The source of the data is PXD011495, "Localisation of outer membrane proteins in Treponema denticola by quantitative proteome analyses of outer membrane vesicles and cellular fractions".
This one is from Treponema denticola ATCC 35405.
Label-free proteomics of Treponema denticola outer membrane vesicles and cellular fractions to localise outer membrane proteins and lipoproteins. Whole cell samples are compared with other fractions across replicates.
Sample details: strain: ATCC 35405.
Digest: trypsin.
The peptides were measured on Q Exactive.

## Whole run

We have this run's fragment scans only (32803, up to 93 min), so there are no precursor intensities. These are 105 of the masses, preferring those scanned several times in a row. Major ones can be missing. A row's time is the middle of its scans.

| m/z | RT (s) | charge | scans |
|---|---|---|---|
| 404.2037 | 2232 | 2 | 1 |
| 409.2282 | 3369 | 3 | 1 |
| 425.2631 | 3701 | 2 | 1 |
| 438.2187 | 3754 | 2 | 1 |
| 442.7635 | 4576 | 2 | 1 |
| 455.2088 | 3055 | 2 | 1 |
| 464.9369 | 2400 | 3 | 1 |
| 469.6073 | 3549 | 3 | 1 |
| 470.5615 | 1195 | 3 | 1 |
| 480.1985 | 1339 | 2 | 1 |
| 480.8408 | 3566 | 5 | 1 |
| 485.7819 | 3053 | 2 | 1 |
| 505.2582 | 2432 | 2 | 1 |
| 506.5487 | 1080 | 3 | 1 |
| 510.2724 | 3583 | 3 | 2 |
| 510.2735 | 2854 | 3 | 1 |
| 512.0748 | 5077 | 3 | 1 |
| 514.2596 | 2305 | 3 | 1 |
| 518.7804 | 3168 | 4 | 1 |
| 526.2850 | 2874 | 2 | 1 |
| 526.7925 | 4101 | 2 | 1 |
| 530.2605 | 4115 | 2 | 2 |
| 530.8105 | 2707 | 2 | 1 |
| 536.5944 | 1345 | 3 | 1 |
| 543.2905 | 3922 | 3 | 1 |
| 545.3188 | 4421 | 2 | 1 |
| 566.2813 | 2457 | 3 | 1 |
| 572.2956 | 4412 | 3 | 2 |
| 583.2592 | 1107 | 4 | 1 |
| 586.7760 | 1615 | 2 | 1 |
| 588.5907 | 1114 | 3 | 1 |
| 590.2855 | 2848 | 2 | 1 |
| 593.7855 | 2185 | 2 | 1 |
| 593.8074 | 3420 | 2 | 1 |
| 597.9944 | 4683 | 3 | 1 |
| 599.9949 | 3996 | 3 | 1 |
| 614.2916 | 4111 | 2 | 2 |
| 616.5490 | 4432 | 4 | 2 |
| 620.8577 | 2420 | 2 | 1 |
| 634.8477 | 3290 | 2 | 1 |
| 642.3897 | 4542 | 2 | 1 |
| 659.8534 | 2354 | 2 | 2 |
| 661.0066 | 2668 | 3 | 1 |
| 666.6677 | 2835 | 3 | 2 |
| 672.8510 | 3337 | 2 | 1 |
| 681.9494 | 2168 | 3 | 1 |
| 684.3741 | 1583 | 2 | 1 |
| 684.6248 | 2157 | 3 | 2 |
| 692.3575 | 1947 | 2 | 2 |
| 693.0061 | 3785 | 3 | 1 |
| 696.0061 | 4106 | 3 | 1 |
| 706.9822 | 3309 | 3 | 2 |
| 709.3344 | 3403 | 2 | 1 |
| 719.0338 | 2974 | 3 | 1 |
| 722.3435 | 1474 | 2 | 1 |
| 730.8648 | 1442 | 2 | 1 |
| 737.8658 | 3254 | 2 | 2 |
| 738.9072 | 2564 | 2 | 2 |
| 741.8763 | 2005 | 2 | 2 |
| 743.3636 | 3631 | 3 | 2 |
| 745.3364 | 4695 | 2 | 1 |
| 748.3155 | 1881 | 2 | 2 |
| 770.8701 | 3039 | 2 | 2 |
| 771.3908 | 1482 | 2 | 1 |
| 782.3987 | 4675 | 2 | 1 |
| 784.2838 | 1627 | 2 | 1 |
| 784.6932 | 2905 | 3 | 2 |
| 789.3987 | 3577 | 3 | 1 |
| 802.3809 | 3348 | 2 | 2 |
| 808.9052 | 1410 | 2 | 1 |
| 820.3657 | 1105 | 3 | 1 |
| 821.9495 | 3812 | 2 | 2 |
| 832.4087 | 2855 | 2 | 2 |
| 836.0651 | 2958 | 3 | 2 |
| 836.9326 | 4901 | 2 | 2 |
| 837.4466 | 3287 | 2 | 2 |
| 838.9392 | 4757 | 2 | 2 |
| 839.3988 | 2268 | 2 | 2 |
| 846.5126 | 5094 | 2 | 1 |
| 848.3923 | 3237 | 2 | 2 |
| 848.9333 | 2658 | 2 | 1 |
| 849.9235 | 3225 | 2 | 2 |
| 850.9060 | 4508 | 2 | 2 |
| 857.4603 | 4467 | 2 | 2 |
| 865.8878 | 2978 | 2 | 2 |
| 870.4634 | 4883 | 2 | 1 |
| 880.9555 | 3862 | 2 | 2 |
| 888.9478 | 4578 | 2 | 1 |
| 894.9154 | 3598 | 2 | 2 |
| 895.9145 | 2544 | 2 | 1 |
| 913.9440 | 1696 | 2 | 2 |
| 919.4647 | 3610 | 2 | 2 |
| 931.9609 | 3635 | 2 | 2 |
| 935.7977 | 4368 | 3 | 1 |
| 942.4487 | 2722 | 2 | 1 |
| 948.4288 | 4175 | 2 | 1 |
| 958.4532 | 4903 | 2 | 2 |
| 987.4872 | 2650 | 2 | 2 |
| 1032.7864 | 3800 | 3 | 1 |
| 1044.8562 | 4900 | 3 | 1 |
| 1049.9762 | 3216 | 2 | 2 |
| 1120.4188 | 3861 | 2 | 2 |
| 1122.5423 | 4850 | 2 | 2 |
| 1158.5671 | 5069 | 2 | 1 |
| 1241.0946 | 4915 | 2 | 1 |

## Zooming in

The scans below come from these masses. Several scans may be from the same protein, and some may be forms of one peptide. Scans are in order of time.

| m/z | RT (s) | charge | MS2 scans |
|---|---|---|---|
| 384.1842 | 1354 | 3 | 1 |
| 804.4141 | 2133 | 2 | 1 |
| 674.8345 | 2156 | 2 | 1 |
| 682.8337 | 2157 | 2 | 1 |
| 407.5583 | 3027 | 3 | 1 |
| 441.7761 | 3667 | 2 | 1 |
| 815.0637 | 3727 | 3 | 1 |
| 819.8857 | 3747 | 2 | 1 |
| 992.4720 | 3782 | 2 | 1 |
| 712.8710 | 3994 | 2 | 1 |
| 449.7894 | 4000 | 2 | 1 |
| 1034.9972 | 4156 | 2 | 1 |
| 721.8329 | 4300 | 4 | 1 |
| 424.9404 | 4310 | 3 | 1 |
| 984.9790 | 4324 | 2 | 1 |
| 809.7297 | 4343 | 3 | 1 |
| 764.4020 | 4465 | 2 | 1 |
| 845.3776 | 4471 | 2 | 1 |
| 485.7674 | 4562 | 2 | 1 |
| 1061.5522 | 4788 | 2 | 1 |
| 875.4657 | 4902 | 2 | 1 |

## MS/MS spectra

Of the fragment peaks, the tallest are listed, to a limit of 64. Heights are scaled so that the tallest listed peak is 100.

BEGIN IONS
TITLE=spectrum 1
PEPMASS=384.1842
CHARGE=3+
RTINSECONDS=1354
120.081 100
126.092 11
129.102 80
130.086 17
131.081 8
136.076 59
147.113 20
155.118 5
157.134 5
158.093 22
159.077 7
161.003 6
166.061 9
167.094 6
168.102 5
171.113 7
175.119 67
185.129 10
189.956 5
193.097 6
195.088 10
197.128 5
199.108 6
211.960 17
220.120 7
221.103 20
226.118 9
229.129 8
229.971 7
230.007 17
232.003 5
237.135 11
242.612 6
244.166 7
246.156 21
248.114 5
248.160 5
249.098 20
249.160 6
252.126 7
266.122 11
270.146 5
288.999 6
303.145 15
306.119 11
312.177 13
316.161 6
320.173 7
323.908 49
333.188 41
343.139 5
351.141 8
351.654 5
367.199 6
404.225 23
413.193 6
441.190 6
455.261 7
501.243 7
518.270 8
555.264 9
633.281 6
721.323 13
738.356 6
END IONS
Shortlist:
#1 FQHGYNASAR, 99%
Protein: Flagellar hook-associated protein 1 (flgK, Q73K70)
Fragment assignments: [(120.081, "F immonium"), (175.119, "y1"), (136.076, "Y immonium"), (333.188, "y3"), (404.225, "y4"), (158.093, "y1-NH3"), (246.156, "y2"), (721.323, "y7-NH3"), (266.122, "internal-QH"), (195.088, "internal-HG"), (518.270, "y5"), (229.129, "y2-NH3"), (131.081, "internal-AS-CO"), (501.243, "y5-NH3"), (159.077, "internal-AS"), (413.193, "b3"), (738.356, "y7"), (316.161, "y3-NH3"), (167.094, "internal-HG-CO"), (633.281, "b5")]

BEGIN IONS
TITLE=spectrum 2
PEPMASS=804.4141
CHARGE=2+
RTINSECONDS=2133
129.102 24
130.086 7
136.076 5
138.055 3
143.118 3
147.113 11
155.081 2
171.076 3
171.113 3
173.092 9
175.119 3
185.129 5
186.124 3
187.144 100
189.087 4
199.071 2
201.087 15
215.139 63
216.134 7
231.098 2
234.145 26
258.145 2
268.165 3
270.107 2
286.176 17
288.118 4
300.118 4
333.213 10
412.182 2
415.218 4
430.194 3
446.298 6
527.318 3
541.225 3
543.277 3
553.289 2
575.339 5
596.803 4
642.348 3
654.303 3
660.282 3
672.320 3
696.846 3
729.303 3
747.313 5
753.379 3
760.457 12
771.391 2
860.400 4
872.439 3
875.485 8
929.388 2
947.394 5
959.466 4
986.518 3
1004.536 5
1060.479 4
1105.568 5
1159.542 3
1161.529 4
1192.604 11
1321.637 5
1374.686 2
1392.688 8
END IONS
Shortlist:
#1 TLAESTEDGKEIVSK picked at isotope +1, 99%
Protein: Methyl-accepting chemotaxis protein, putative (TDE_1284, Q73N71)
Fragment assignments: [(187.144, "a2"), (215.139, "b2"), (234.145, "y2"), (129.102, "y1-H2O"), (286.176, "b3"), (201.087, "internal-AE"), (760.457, "y7"), (1192.604, "y11"), (147.113, "y1"), (333.213, "y3"), (173.092, "internal-AE-CO"), (875.485, "y8"), (1392.688, "y13"), (216.134, "y2-H2O"), (130.086, "y1-NH3"), (446.298, "y4"), (1105.568, "y10"), (575.339, "y5"), (1321.637, "y12"), (185.129, "internal-LA"), (1004.536, "y9"), (288.118, "internal-AES"), (1161.529, "b11"), (415.218, "b4"), (189.087, "internal-ST"), (596.803, "y11++"), (171.076, "internal-ST-H2O"), (186.124, "internal-GK"), (696.846, "y13++"), (268.165, "b3-H2O"), (430.194, "internal-EDGK"), (753.379, "y14++"), (986.518, "y9-H2O"), (258.145, "internal-KE"), (231.098, "internal-TE"), (553.289, "y10++"), (270.107, "internal-AES-H2O"), (1374.686, "y13-H2O")]

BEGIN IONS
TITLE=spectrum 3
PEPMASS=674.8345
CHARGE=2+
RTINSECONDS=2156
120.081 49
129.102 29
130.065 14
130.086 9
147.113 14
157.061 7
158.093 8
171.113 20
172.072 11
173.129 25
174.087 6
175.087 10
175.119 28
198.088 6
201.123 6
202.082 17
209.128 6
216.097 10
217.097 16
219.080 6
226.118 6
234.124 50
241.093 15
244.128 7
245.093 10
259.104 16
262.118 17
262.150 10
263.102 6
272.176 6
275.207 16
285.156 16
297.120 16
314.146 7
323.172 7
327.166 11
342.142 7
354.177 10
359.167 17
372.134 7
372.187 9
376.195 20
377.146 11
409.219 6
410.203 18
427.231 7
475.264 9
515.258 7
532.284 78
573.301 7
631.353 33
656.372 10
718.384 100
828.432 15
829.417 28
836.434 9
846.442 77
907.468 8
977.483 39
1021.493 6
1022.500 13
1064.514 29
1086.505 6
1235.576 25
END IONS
Shortlist:
#1 IGNSMQSVGVNSR, 99%
Protein: Methyl-accepting chemotaxis protein, putative (TDE_1284, Q73N71)
Fragment assignments: [(718.384, "y7"), (532.284, "y5"), (846.442, "y8"), (977.483, "y9"), (631.353, "y6"), (1064.514, "y10"), (829.417, "y8-NH3"), (175.119, "y1"), (1235.576, "y12"), (376.195, "y3"), (171.113, "b2"), (359.167, "y3-NH3"), (202.082, "internal-NS"), (259.104, "internal-GNS"), (285.156, "b3"), (828.432, "y8-H2O"), (241.093, "internal-GNS-H2O"), (172.072, "internal-GN"), (216.097, "internal-QS"), (262.150, "y2"), (354.177, "b4-H2O"), (475.264, "y4"), (372.187, "b4"), (158.093, "y1-NH3"), (515.258, "y5-NH3"), (244.128, "internal-SVG"), (219.080, "internal-SM"), (174.087, "internal-NS-CO"), (198.088, "internal-QS-H2O"), (226.118, "internal-SVG-H2O")]

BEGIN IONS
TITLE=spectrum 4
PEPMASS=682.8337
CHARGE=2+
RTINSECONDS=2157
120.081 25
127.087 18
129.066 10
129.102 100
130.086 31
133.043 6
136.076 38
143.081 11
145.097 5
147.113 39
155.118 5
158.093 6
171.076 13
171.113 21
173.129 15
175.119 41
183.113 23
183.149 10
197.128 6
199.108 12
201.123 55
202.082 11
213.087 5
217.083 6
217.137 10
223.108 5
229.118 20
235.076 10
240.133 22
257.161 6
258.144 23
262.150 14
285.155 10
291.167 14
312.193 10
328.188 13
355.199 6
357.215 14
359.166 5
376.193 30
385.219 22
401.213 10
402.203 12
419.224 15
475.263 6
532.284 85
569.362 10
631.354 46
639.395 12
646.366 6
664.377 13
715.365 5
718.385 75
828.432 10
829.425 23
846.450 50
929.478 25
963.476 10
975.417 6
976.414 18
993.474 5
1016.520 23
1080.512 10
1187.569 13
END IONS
Compared with scan 3, the neutral mass is about 16.00 Da heavier. Recurring here: scan 3's y1, y2, y3, y4, y5, y6, y7 and y8. Shifted by that mass: that scan's y9 to 993.474, y10 to 1080.512.
Shortlist:
#1 IGNSM[+15.9949]QSVGVNSR, 99%
Protein: Methyl-accepting chemotaxis protein, putative (TDE_1284, Q73N71)
Fragment assignments: [(532.284, "y5"), (718.385, "y7"), (846.450, "y8"), (631.354, "y6"), (175.119, "y1"), (376.193, "y3"), (929.478, "y9-CH4SO"), (829.425, "y8-NH3"), (171.113, "b2"), (262.150, "y2"), (1187.569, "y12-CH4SO"), (828.432, "y8-H2O"), (1080.512, "y10"), (285.155, "b3"), (158.093, "y1-NH3"), (257.161, "a3"), (475.263, "y4"), (359.166, "y3-NH3"), (993.474, "y9")]

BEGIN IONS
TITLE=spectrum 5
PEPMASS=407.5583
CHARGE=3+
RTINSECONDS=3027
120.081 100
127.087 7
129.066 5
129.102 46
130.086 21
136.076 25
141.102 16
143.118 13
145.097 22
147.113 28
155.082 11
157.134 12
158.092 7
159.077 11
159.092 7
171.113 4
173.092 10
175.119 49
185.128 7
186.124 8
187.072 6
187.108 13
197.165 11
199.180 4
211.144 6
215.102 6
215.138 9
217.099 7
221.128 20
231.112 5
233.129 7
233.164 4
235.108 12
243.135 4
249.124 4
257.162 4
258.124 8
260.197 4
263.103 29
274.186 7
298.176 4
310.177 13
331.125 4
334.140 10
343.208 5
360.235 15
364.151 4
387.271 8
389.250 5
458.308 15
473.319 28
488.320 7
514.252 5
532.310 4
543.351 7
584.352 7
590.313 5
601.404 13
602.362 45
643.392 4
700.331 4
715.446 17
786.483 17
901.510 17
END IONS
Shortlist:
#1 ATFDAIELGKR, 99%
Protein: Flagellar hook-associated protein 1 (flgK, Q73K70)
Fragment assignments: [(120.081, "F immonium"), (175.119, "y1"), (602.362, "y5"), (263.103, "internal-FD"), (473.319, "y4"), (145.097, "a2"), (221.128, "internal-TF-CO"), (901.510, "y8"), (715.446, "y6"), (786.483, "y7"), (360.235, "y3"), (143.118, "internal-LG-CO"), (235.108, "internal-FD-CO"), (157.134, "internal-AI-CO"), (159.077, "internal-DA-CO"), (155.082, "b2-H2O"), (334.140, "internal-FDA"), (173.092, "b2"), (215.138, "internal-IE-CO"), (186.124, "internal-GK"), (158.092, "y1-NH3"), (185.128, "internal-AI"), (584.352, "y5-H2O"), (187.072, "internal-DA"), (231.112, "internal-TF-H2O"), (343.208, "y3-NH3"), (364.151, "internal-TFD"), (243.135, "internal-IE"), (249.124, "internal-TF"), (171.113, "internal-LG")]

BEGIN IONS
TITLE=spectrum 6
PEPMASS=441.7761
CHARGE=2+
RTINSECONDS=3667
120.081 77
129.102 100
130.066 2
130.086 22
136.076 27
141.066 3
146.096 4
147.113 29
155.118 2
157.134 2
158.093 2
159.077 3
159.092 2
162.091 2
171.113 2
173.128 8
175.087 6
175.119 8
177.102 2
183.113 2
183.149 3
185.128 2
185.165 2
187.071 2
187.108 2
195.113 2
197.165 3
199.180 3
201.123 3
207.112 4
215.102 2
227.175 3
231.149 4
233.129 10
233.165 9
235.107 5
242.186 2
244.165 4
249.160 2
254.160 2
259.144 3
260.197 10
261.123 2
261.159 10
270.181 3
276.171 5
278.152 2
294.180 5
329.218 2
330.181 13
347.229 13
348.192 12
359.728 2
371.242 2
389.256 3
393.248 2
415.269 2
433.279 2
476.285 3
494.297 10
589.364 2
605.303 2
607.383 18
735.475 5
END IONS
Shortlist:
#1 FKLFSIK, 99%
Protein: Methyl-accepting chemotaxis protein, putative (TDE_1284, Q73N71)
Fragment assignments: [(129.102, "y1-H2O"), (120.081, "F immonium"), (147.113, "y1"), (130.086, "y1-NH3"), (607.383, "y5"), (330.181, "internal-LFS-H2O"), (347.229, "y3"), (348.192, "internal-LFS"), (260.197, "y2"), (494.297, "y4"), (261.159, "internal-LF"), (233.165, "internal-LF-CO"), (173.128, "internal-SI-CO"), (735.475, "y6"), (276.171, "b2"), (235.107, "internal-FS"), (207.112, "internal-FS-CO"), (476.285, "y4-H2O"), (389.256, "b3"), (259.144, "b2-NH3"), (201.123, "internal-SI"), (183.113, "internal-SI-H2O"), (371.242, "b3-H2O"), (242.186, "y2-H2O"), (359.728, "y6-NH3++"), (329.218, "y3-H2O")]

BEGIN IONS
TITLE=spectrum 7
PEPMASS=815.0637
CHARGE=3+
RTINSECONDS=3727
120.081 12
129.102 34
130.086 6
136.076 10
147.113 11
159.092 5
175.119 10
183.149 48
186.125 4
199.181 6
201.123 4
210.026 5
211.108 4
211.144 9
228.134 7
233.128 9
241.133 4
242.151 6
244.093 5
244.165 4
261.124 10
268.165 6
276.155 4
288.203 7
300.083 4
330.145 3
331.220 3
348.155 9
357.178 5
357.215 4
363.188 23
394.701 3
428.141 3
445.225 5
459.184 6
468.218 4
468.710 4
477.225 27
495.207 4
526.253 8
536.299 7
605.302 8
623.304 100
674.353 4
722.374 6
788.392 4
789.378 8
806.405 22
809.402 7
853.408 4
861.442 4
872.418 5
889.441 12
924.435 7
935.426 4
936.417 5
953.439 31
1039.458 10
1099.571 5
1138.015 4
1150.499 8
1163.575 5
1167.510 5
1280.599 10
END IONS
Shortlist:
#1 KLDTFSNM[+15.9949]PIIQDDSVPYSEK, 99%
Protein: Methyl-accepting chemotaxis protein, putative (TDE_1284, Q73N71)
Fragment assignments: [(623.304, "y5"), (183.149, "internal-PI-CO"), (129.102, "y1-H2O"), (953.439, "b8"), (477.225, "b8++"), (363.188, "y3"), (806.405, "b7"), (889.441, "b8-CH4SO"), (120.081, "F immonium"), (147.113, "y1"), (261.124, "internal-PY"), (136.076, "Y immonium"), (1039.458, "y9"), (1280.599, "y11"), (211.144, "internal-PI"), (348.155, "internal-PYS"), (233.128, "internal-PY-CO"), (1150.499, "y10-NH3"), (789.378, "b7-NH3"), (526.253, "y4"), (605.302, "y5-H2O"), (924.435, "y8"), (809.402, "y7"), (242.151, "internal-IQ"), (130.086, "y1-NH3"), (722.374, "y6"), (1163.575, "b10"), (936.417, "b8-NH3"), (1167.510, "y10"), (357.178, "internal-IQD"), (244.093, "internal-QD"), (276.155, "y2"), (468.710, "b8-NH3++"), (674.353, "b6-H2O"), (935.426, "b8-H2O"), (468.218, "b8-H2O++"), (357.215, "b3"), (788.392, "b7-H2O"), (394.701, "b7-H2O++"), (330.145, "internal-PYS-H2O")]

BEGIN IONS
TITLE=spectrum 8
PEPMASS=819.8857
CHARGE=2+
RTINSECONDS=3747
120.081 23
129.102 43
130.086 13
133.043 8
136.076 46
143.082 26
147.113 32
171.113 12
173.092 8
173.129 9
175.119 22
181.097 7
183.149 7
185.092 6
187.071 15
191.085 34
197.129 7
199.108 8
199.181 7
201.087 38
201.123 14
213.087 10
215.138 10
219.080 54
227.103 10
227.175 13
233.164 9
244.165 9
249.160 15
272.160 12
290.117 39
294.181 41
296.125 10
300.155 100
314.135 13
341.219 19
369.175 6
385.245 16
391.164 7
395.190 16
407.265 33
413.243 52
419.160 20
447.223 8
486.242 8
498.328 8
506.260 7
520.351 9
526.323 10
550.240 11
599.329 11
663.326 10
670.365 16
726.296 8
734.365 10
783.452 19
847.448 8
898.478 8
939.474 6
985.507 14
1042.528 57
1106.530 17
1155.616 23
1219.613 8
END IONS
Shortlist:
#1 SMAEIGSDLALNM[+15.9949]NR picked at isotope +1, 99%
Protein: Methyl-accepting chemotaxis protein, putative (TDE_1284, Q73N71)
Fragment assignments: [(1042.528, "y10-CH4SO"), (219.080, "b2"), (290.117, "b3"), (191.085, "a2"), (1155.616, "y11-CH4SO"), (175.119, "y1"), (419.160, "b4"), (783.452, "y7-CH4SO"), (1106.530, "y10"), (670.365, "y6-CH4SO"), (985.507, "y9-CH4SO"), (599.329, "y5-CH4SO"), (550.240, "y4"), (734.365, "y6"), (663.326, "y5"), (898.478, "y8-CH4SO"), (486.242, "y4-CH4SO"), (1219.613, "y11"), (847.448, "y7"), (391.164, "a4")]

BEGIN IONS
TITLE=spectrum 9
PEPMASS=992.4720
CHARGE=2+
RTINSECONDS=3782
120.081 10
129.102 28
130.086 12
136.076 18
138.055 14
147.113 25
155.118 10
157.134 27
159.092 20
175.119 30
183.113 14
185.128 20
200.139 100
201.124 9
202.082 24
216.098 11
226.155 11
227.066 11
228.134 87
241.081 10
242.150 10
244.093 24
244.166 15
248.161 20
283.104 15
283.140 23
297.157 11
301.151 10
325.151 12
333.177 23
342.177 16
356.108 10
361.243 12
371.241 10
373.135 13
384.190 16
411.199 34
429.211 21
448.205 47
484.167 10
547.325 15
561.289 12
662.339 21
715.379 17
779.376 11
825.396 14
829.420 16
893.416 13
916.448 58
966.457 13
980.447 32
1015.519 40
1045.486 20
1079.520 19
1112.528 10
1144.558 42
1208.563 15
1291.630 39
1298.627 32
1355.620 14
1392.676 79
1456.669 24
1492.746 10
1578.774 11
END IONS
Shortlist:
#1 NINSVTFEVSNGSAEM[+15.9949]LR, 99%
Protein: Methyl-accepting chemotaxis protein, putative (TDE_1284, Q73N71)
Fragment assignments: [(200.139, "a2"), (228.134, "b2"), (1392.676, "y13-CH4SO"), (916.448, "y9-CH4SO"), (1144.558, "y11-CH4SO"), (1015.519, "y10-CH4SO"), (1291.630, "y12-CH4SO"), (411.199, "b4-H2O"), (980.447, "y9"), (175.119, "y1"), (1456.669, "y13"), (283.140, "internal-NSV-H2O"), (429.211, "b4"), (1079.520, "y10"), (715.379, "y7-CH4SO"), (829.420, "y8-CH4SO"), (342.177, "b3"), (1208.563, "y11"), (1355.620, "y12"), (893.416, "y8"), (325.151, "b3-NH3"), (1578.774, "y15-CH4SO"), (216.098, "internal-GSA"), (779.376, "y7"), (301.151, "internal-NSV"), (120.081, "F immonium"), (371.241, "y3-CH4SO")]

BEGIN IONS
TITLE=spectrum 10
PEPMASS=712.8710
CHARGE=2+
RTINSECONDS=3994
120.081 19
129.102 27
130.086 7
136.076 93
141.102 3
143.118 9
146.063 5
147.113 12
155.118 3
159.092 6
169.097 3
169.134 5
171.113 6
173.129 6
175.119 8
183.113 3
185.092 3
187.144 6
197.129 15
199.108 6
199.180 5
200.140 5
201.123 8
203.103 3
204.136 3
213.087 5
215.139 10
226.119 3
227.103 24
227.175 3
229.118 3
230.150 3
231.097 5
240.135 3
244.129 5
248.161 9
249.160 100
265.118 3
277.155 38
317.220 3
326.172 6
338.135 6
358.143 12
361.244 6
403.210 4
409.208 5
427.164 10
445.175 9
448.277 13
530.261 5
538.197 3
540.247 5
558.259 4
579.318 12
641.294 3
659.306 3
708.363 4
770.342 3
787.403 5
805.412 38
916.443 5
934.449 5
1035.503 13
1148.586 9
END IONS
Shortlist:
#1 YIITEPEMSLTK, 99%
Protein: Methyl-accepting chemotaxis protein, putative (TDE_1284, Q73N71)
Fragment assignments: [(249.160, "a2"), (136.076, "Y immonium"), (277.155, "b2"), (805.412, "y7"), (129.102, "y1-H2O"), (227.103, "internal-EP"), (197.129, "internal-IT-H2O"), (1035.503, "y9"), (448.277, "y4"), (147.113, "y1"), (358.143, "internal-PEM"), (579.318, "y5"), (215.139, "internal-IT"), (248.161, "y2"), (1148.586, "y10"), (445.175, "internal-PEMS"), (201.123, "internal-SL"), (130.086, "y1-NH3"), (187.144, "internal-IT-CO"), (199.108, "internal-EP-CO"), (361.244, "y3"), (173.129, "internal-SL-CO"), (916.443, "y8-H2O"), (231.097, "internal-TE"), (934.449, "y8"), (213.087, "internal-TE-H2O"), (199.180, "internal-II-CO"), (787.403, "y7-H2O"), (558.259, "internal-PEMSL"), (708.363, "y6"), (403.210, "y7++"), (659.306, "internal-PEMSLT"), (183.113, "internal-SL-H2O"), (227.175, "internal-II"), (230.150, "y2-H2O"), (203.103, "internal-TE-CO")]

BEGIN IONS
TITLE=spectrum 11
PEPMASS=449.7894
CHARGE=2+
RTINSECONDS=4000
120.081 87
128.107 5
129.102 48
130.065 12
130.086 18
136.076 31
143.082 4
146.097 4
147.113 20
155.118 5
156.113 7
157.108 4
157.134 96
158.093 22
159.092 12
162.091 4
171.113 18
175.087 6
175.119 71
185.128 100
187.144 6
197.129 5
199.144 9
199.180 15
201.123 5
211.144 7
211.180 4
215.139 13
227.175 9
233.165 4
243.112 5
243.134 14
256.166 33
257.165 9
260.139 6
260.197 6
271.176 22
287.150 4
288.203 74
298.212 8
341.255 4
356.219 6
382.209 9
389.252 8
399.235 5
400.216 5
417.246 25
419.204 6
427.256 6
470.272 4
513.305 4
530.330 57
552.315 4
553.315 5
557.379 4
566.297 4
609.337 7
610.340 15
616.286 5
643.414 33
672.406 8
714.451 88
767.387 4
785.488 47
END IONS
Shortlist:
#1 LAALIELR, 99%
Protein: Flagellar hook-associated protein 1 (flgK, Q73K70)
Fragment assignments: [(185.128, "b2"), (157.134, "a2"), (714.451, "y6"), (288.203, "y2"), (175.119, "y1"), (530.330, "y4"), (785.488, "y7"), (643.414, "y5"), (256.166, "b3"), (417.246, "y3"), (271.176, "y2-NH3"), (158.093, "y1-NH3"), (199.180, "internal-LI-CO"), (243.134, "internal-IE"), (215.139, "internal-IE-CO"), (227.175, "internal-LI"), (298.212, "internal-ALI"), (427.256, "internal-ALIE"), (356.219, "internal-LIE"), (400.216, "y3-NH3"), (399.235, "y3-H2O"), (513.305, "y4-NH3"), (143.082, "internal-AA"), (157.108, "y1-H2O")]

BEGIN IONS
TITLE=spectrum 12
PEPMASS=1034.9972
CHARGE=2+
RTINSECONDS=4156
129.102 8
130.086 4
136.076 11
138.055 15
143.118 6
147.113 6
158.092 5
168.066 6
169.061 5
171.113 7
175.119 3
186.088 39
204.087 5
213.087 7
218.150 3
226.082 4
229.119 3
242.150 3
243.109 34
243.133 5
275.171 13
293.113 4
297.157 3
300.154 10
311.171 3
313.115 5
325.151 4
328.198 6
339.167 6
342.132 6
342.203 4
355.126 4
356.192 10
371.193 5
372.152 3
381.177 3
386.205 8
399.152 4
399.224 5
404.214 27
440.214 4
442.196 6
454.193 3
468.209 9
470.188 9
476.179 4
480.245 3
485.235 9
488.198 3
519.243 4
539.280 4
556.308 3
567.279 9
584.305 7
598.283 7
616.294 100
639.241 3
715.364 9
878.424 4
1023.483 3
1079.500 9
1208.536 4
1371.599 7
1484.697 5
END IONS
Shortlist:
#1 NAGIEVIYEGGSYVPDEGAK picked at isotope +1, 99%
Protein: DNA primase (dnaG, Q73N11)
Fragment assignments: [(616.294, "y6"), (186.088, "b2"), (243.109, "b3"), (404.214, "y4"), (275.171, "y3"), (136.076, "Y immonium"), (356.192, "b4"), (300.154, "internal-GIE"), (1079.500, "y11"), (715.364, "y7"), (470.188, "internal-PDEGA"), (485.235, "b5"), (468.209, "b5-NH3"), (567.279, "b6-NH3"), (386.205, "y4-H2O"), (129.102, "y1-H2O"), (598.283, "y6-H2O"), (213.087, "internal-PD"), (1371.599, "y13"), (171.113, "internal-GI"), (584.305, "b6"), (342.132, "internal-PDE"), (147.113, "y1"), (328.198, "a4"), (143.118, "internal-GI-CO"), (339.167, "b4-NH3"), (399.224, "internal-GIEV"), (243.133, "internal-IE"), (158.092, "a2"), (169.061, "b2-NH3"), (371.193, "internal-AGIE"), (1484.697, "y14"), (399.152, "internal-PDEG"), (293.113, "internal-YE"), (878.424, "y8"), (130.086, "y1-NH3"), (519.243, "y5"), (342.203, "internal-IEV"), (226.082, "b3-NH3"), (1208.536, "y12"), (229.119, "internal-EV"), (556.308, "a6"), (218.150, "y2"), (242.150, "internal-AGI")]

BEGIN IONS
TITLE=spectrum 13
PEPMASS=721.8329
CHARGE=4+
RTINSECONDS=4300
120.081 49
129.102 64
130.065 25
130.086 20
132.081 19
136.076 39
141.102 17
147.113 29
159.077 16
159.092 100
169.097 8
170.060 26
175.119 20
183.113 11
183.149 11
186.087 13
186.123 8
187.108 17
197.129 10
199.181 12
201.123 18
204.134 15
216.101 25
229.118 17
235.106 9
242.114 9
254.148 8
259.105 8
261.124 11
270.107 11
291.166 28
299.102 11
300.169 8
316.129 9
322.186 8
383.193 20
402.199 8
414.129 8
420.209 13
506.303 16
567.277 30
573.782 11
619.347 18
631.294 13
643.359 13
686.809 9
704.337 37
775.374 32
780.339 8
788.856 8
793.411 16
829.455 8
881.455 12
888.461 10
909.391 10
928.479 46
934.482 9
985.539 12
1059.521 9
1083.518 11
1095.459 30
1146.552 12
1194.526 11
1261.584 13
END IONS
Shortlist:
#1 ASTENDKYADVIWEDSGNLAHFESGK picked at isotope +1, 99%
Protein: Flagellar hook-associated protein 1 (flgK, Q73K70)
Fragment assignments: [(159.092, "W immonium"), (129.102, "y1-H2O"), (120.081, "F immonium"), (136.076, "Y immonium"), (704.337, "y6"), (775.374, "y7"), (1095.459, "b10"), (567.277, "y5"), (147.113, "y1"), (291.166, "y3"), (130.086, "y1-NH3"), (187.108, "y2-NH3"), (159.077, "b2"), (204.134, "y2"), (420.209, "y4"), (631.294, "y12++"), (1261.584, "y12"), (1146.552, "y11"), (573.782, "y11++"), (1194.526, "b11"), (888.461, "y8"), (909.391, "b8"), (686.809, "y13-H2O++"), (316.129, "internal-WE"), (242.114, "b3-H2O"), (1059.521, "y10"), (235.106, "internal-YA"), (322.186, "internal-LAH"), (402.199, "y4-H2O"), (788.856, "y14++"), (186.123, "y2-H2O"), (300.169, "internal-IW"), (780.339, "y14-NH3++"), (259.105, "internal-SGN")]

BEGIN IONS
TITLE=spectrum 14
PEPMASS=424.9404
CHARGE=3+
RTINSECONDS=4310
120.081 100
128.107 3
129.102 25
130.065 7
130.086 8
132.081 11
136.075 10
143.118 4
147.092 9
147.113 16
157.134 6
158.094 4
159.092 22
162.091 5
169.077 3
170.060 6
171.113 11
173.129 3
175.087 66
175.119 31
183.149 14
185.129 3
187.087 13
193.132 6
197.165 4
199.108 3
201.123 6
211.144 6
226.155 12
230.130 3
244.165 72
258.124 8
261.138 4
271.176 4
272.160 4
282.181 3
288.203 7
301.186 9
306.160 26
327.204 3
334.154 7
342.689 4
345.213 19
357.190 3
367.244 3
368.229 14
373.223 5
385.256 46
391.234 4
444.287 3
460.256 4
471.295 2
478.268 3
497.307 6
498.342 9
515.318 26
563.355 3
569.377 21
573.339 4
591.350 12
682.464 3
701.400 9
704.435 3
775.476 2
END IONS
Shortlist:
#1 KYVSILAIPLR, 99%
Protein: Methyl-accepting chemotaxis protein, putative (TDE_1284, Q73N71)
Fragment assignments: [(385.256, "y3"), (175.119, "y1"), (569.377, "y5"), (368.229, "y3-NH3"), (591.350, "b5"), (136.075, "Y immonium"), (498.342, "y4"), (288.203, "y2"), (193.132, "y3++"), (373.223, "b3-H2O"), (573.339, "b5-H2O"), (158.094, "y1-NH3"), (460.256, "b4-H2O"), (271.176, "y2-NH3"), (391.234, "b3"), (478.268, "b4"), (282.181, "internal-AIP"), (682.464, "y6"), (704.435, "b6"), (563.355, "a5"), (367.244, "y3-H2O"), (775.476, "b7")]

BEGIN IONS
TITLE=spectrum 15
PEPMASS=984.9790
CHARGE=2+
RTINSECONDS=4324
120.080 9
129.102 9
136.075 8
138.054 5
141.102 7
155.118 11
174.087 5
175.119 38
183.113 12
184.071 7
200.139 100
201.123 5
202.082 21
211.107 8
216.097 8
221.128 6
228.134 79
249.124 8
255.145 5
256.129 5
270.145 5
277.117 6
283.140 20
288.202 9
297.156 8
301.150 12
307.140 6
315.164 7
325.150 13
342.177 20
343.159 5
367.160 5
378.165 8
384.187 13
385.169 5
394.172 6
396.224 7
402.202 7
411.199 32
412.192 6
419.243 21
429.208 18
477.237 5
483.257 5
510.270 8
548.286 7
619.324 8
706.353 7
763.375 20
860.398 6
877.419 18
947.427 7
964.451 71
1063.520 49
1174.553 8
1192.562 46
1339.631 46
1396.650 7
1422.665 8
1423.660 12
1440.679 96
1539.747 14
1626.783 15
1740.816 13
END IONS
Shortlist:
#1 NINSVTFEVSNGSAEMLR picked at isotope +1, 99%
Protein: Methyl-accepting chemotaxis protein, putative (TDE_1284, Q73N71)
Fragment assignments: [(200.139, "a2"), (1440.679, "y13"), (228.134, "b2"), (964.451, "y9"), (1063.520, "y10"), (1339.631, "y12"), (1192.562, "y11"), (175.119, "y1"), (411.199, "b4-H2O"), (202.082, "internal-NS"), (419.243, "y3"), (763.375, "y7"), (283.140, "internal-NSV-H2O"), (342.177, "b3"), (429.208, "b4"), (877.419, "y8"), (1626.783, "y15"), (1539.747, "y14"), (1740.816, "y16"), (325.150, "b3-NH3"), (1423.660, "y13-NH3"), (183.113, "internal-VT-H2O"), (301.150, "internal-NSV"), (288.202, "y2"), (120.080, "F immonium"), (510.270, "b5-H2O"), (249.124, "internal-TF"), (1174.553, "y11-H2O"), (619.324, "y5"), (297.156, "internal-INS-H2O"), (1422.665, "y13-H2O"), (216.097, "internal-GSA"), (378.165, "internal-TFE"), (211.107, "b2-NH3"), (548.286, "y4"), (947.427, "y9-NH3"), (315.164, "internal-INS"), (706.353, "y6"), (184.071, "internal-NS-H2O"), (221.128, "internal-TF-CO"), (277.117, "internal-FE"), (860.398, "y8-NH3"), (477.237, "internal-VTFE"), (174.087, "internal-NS-CO"), (201.123, "internal-VT")]

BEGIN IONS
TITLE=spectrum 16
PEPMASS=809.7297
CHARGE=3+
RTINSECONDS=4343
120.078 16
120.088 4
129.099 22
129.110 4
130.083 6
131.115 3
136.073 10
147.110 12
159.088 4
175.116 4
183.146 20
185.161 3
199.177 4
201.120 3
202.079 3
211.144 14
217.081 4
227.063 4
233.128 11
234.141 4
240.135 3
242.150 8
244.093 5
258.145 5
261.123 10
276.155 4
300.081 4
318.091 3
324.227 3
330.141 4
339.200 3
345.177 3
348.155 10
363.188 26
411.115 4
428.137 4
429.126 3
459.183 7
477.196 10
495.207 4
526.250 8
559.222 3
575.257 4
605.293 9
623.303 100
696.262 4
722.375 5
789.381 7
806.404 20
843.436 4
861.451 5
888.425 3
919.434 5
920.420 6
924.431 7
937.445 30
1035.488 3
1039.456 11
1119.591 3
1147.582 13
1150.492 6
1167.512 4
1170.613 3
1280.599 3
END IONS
Relative to scan 7, the neutral mass is about 16.00 Da lighter. Recurring here: that scan's y3, y4, y5, y6, y8, y9, y10 and y11. Moved by the same mass: that scan's b8 to 937.445, b10 to 1147.582.
Shortlist:
#1 KLDTFSNMPIIQDDSVPYSEK, 99%
Protein: Methyl-accepting chemotaxis protein, putative (TDE_1284, Q73N71)
Fragment assignments: [(623.303, "y5"), (937.445, "b8"), (363.188, "y3"), (806.404, "b7"), (211.144, "internal-PI"), (1147.582, "b10"), (1039.456, "y9"), (233.128, "internal-PY-CO"), (261.123, "internal-PY"), (348.155, "internal-PYS"), (477.196, "internal-PYSE"), (605.293, "y5-H2O"), (242.150, "internal-IQ"), (526.250, "y4"), (789.381, "b7-NH3"), (924.431, "y8"), (920.420, "b8-NH3"), (1150.492, "y10-NH3"), (722.375, "y6"), (258.145, "y2-H2O"), (244.093, "internal-QD"), (919.434, "b8-H2O"), (1167.512, "y10"), (276.155, "y2"), (300.081, "internal-DDS-H2O"), (575.257, "y10-H2O++"), (217.081, "internal-DT"), (339.200, "b3-H2O"), (345.177, "y3-H2O"), (318.091, "internal-DDS"), (1119.591, "a10"), (1280.599, "y11"), (324.227, "internal-PII")]

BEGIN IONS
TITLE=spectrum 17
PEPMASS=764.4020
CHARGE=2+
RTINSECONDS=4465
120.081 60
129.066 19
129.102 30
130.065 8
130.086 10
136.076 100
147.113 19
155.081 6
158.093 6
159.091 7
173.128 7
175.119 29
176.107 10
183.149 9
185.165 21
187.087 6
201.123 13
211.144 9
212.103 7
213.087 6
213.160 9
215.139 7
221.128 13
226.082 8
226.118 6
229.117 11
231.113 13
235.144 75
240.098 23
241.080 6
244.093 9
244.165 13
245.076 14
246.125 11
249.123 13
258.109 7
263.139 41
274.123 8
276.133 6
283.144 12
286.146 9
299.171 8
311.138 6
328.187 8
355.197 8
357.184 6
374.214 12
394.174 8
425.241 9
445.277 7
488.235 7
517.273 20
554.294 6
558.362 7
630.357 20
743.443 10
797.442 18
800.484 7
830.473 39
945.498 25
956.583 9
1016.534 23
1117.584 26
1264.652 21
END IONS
Shortlist:
#1 EQENAGVEILNAIK, 90%
Protein: Methyl-accepting chemotaxis protein, putative (TDE_1284, Q73N71)
Fragment assignments: [(129.102, "y1-H2O"), (240.098, "b2-H2O"), (147.113, "y1"), (130.086, "y1-NH3"), (956.583, "y9"), (258.109, "b2"), (800.484, "y7"), (558.362, "y5"), (445.277, "y4"), (241.080, "b2-NH3")]

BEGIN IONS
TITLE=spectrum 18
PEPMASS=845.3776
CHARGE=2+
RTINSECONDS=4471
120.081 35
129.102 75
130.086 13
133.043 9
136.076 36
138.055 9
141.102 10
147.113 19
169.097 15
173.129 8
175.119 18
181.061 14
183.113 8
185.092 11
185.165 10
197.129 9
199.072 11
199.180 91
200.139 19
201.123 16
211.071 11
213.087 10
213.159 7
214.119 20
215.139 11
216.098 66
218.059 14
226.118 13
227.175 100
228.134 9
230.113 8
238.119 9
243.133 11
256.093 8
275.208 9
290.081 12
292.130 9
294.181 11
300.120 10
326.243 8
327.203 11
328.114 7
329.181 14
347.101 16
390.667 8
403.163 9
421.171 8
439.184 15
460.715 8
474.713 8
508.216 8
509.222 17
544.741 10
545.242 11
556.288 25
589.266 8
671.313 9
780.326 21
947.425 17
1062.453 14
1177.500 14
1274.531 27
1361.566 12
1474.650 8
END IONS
Shortlist:
#1 SQLSPDDFEDFYAR, 99%
Protein: DNA primase (dnaG, Q73N11)
Fragment assignments: [(216.098, "b2"), (136.076, "Y immonium"), (120.081, "F immonium"), (1274.531, "y10"), (556.288, "y4"), (175.119, "y1"), (947.425, "y7"), (329.181, "b3"), (1062.453, "y8"), (1361.566, "y11"), (199.072, "b2-NH3"), (300.120, "internal-SPD"), (671.313, "y5"), (1474.650, "y12"), (328.114, "internal-PDD")]

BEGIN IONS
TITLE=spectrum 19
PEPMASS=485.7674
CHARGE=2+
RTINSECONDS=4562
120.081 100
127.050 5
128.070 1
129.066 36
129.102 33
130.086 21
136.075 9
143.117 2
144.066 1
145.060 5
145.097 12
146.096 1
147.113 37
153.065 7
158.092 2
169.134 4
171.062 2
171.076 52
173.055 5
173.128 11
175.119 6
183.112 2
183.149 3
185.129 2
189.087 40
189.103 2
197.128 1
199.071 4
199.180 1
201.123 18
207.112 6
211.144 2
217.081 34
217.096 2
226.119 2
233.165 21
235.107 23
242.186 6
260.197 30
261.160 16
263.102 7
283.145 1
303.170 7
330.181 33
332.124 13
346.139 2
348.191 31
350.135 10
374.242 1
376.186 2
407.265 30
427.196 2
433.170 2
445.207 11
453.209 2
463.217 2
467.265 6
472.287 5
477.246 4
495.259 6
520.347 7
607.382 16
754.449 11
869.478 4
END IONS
Shortlist:
#1 TDFSIFLK, 99%
Protein: Methyl-accepting chemotaxis protein, putative (TDE_1284, Q73N71)
Fragment assignments: [(120.081, "F immonium"), (189.087, "a2"), (147.113, "y1"), (217.081, "b2"), (330.181, "internal-FSI-H2O"), (129.102, "y1-H2O"), (348.191, "internal-FSI"), (260.197, "y2"), (407.265, "y3"), (235.107, "internal-FS"), (130.086, "y1-NH3"), (233.165, "internal-IF-CO"), (201.123, "internal-SI"), (607.382, "y5"), (261.160, "internal-IF"), (332.124, "internal-DFS-H2O"), (173.128, "internal-SI-CO"), (754.449, "y6"), (350.135, "internal-DFS"), (520.347, "y4"), (263.102, "internal-DF"), (242.186, "y2-H2O"), (207.112, "internal-FS-CO"), (495.259, "internal-FSIF"), (199.071, "b2-H2O"), (869.478, "y7"), (217.096, "internal-FS-H2O"), (463.217, "internal-DFSI"), (183.112, "internal-SI-H2O"), (433.170, "b4-H2O"), (346.139, "b3-H2O"), (374.242, "internal-IFL")]

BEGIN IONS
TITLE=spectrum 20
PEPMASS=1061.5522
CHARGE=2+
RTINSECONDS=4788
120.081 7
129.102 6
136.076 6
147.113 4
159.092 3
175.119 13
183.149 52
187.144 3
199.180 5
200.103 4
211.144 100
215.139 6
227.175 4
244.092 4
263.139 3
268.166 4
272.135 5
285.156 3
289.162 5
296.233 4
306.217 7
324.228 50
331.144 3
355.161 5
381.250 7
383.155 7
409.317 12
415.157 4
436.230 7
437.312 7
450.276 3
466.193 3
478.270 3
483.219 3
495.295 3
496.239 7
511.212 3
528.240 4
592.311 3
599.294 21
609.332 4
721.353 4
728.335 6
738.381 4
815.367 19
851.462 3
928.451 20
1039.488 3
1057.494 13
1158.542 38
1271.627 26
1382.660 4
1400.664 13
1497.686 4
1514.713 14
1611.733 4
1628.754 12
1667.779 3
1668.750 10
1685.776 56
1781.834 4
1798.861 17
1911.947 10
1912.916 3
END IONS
Shortlist:
#1 LPLIGNNEITELSEYFNR, 90%
Protein: Methyl-accepting chemotaxis protein, putative (TDE_1284, Q73N71)
Fragment assignments: [(211.144, "b2"), (1685.776, "y14"), (183.149, "a2"), (324.228, "b3"), (1158.542, "y9"), (1271.627, "y10"), (599.294, "y4"), (928.451, "y7"), (815.367, "y6"), (1798.861, "y15"), (1514.713, "y12"), (175.119, "y1"), (1400.664, "y11"), (1057.494, "y8"), (409.317, "a4"), (1628.754, "y13"), (1911.947, "y16"), (1668.750, "y14-NH3"), (436.230, "y3"), (381.250, "internal-PLIG"), (306.217, "b3-H2O"), (437.312, "b4"), (120.081, "F immonium"), (728.335, "y5"), (215.139, "internal-IT"), (136.076, "Y immonium"), (272.135, "y2-NH3"), (199.180, "internal-LI-CO"), (289.162, "y2"), (1781.834, "y15-NH3"), (1497.686, "y12-NH3"), (415.157, "internal-GNNE"), (296.233, "a3"), (1382.660, "y11-H2O"), (227.175, "internal-LI"), (244.092, "internal-NE"), (609.332, "internal-PLIGNN"), (1611.733, "y13-NH3"), (1667.779, "y14-H2O"), (1039.488, "y8-H2O"), (187.144, "internal-IT-CO"), (851.462, "b8"), (495.295, "internal-PLIGN"), (285.156, "internal-IGN")]

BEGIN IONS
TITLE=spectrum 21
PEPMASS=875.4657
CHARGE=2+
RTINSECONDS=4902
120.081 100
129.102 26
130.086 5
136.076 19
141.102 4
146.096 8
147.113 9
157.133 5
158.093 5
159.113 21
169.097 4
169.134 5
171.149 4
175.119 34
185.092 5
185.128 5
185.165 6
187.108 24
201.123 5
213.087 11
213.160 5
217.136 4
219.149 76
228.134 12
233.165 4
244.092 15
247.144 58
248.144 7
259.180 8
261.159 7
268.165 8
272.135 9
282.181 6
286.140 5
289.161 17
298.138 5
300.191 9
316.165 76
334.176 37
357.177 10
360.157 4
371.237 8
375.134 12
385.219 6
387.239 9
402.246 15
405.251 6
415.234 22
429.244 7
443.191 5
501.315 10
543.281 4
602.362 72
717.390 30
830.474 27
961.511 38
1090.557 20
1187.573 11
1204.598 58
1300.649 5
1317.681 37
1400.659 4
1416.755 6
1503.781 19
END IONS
Shortlist:
#1 FVSVINEMIDTVINR, 99%
Protein: Flagellar hook-associated protein 1 (flgK, Q73K70)
Fragment assignments: [(120.081, "F immonium"), (316.165, "b3-H2O"), (219.149, "a2"), (602.362, "y5"), (1204.598, "y10"), (247.144, "b2"), (961.511, "y8"), (334.176, "b3"), (1317.681, "y11"), (175.119, "y1"), (717.390, "y6"), (830.474, "y7"), (187.108, "internal-VS"), (415.234, "b4-H2O"), (159.113, "internal-VS-CO"), (1090.557, "y9"), (1503.781, "y13"), (289.161, "y2"), (244.092, "internal-NE"), (402.246, "y3"), (228.134, "internal-IN"), (375.134, "internal-NEM"), (1187.573, "y10-NH3"), (357.177, "internal-INE"), (501.315, "y4"), (272.135, "y2-NH3"), (300.191, "internal-SVI"), (385.219, "y3-NH3"), (185.165, "internal-VI-CO"), (1416.755, "y12"), (282.181, "internal-SVI-H2O"), (158.093, "y1-NH3"), (213.160, "internal-VI"), (201.123, "internal-TV"), (1300.649, "y11-NH3"), (169.097, "internal-VS-H2O"), (360.157, "internal-MID")]

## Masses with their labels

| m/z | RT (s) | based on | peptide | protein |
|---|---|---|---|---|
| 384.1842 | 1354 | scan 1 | FQHGYNASAR | flgK |
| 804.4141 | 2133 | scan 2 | TLAESTEDGKEIVSK picked at isotope +1 | Methyl-accepting chemotaxis protein, putative (Q73N71) |
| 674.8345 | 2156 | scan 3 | IGNSMQSVGVNSR | Methyl-accepting chemotaxis protein, putative (Q73N71) |
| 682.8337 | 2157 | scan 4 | IGNSM[+15.9949]QSVGVNSR | Methyl-accepting chemotaxis protein, putative (Q73N71) |
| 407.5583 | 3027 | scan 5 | ATFDAIELGKR | flgK |
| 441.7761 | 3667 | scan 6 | FKLFSIK | Methyl-accepting chemotaxis protein, putative (Q73N71) |
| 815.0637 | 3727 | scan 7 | KLDTFSNM[+15.9949]PIIQDDSVPYSEK | Methyl-accepting chemotaxis protein, putative (Q73N71) |
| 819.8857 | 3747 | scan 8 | SMAEIGSDLALNM[+15.9949]NR picked at isotope +1 | Methyl-accepting chemotaxis protein, putative (Q73N71) |
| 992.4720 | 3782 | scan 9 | NINSVTFEVSNGSAEM[+15.9949]LR | Methyl-accepting chemotaxis protein, putative (Q73N71) |
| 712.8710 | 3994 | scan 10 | YIITEPEMSLTK | Methyl-accepting chemotaxis protein, putative (Q73N71) |
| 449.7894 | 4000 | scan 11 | LAALIELR | flgK |
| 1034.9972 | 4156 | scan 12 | NAGIEVIYEGGSYVPDEGAK picked at isotope +1 | dnaG |
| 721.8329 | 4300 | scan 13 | ASTENDKYADVIWEDSGNLAHFESGK picked at isotope +1 | flgK |
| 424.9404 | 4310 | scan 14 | KYVSILAIPLR | Methyl-accepting chemotaxis protein, putative (Q73N71) |
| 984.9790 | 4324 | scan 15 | NINSVTFEVSNGSAEMLR picked at isotope +1 | Methyl-accepting chemotaxis protein, putative (Q73N71) |
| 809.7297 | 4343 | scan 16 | KLDTFSNMPIIQDDSVPYSEK | Methyl-accepting chemotaxis protein, putative (Q73N71) |
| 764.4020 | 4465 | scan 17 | EQENAGVEILNAIK | Methyl-accepting chemotaxis protein, putative (Q73N71) |
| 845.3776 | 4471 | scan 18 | SQLSPDDFEDFYAR | dnaG |
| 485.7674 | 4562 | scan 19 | TDFSIFLK | Methyl-accepting chemotaxis protein, putative (Q73N71) |
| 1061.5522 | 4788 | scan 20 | LPLIGNNEITELSEYFNR | Methyl-accepting chemotaxis protein, putative (Q73N71) |
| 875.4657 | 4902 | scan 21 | FVSVINEMIDTVINR | flgK |

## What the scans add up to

- Scans 1, 5, 11, 13 and 21: 5 peptides of Flagellar hook-associated protein 1 (flgK, Q73K70). These scans cover residues 2-12, 256-289 and 596-620 of its 623 residues.
- Scans 2, 3, 4, 6, 7, 8, 9, 10, 14, 15, 16, 17, 19 and 20: 11 peptides of Methyl-accepting chemotaxis protein, putative (TDE_1284, Q73N71). These scans cover residues 12-18, 77-97, 149-160, 162-172, 238-245, 347-364, 369-396, 480-494 and 613-644 of its 707 residues.
- Scans 12 and 18: 2 peptides of DNA primase (dnaG, Q73N11). These scans cover residues 91-110 and 471-484 of its 595 residues.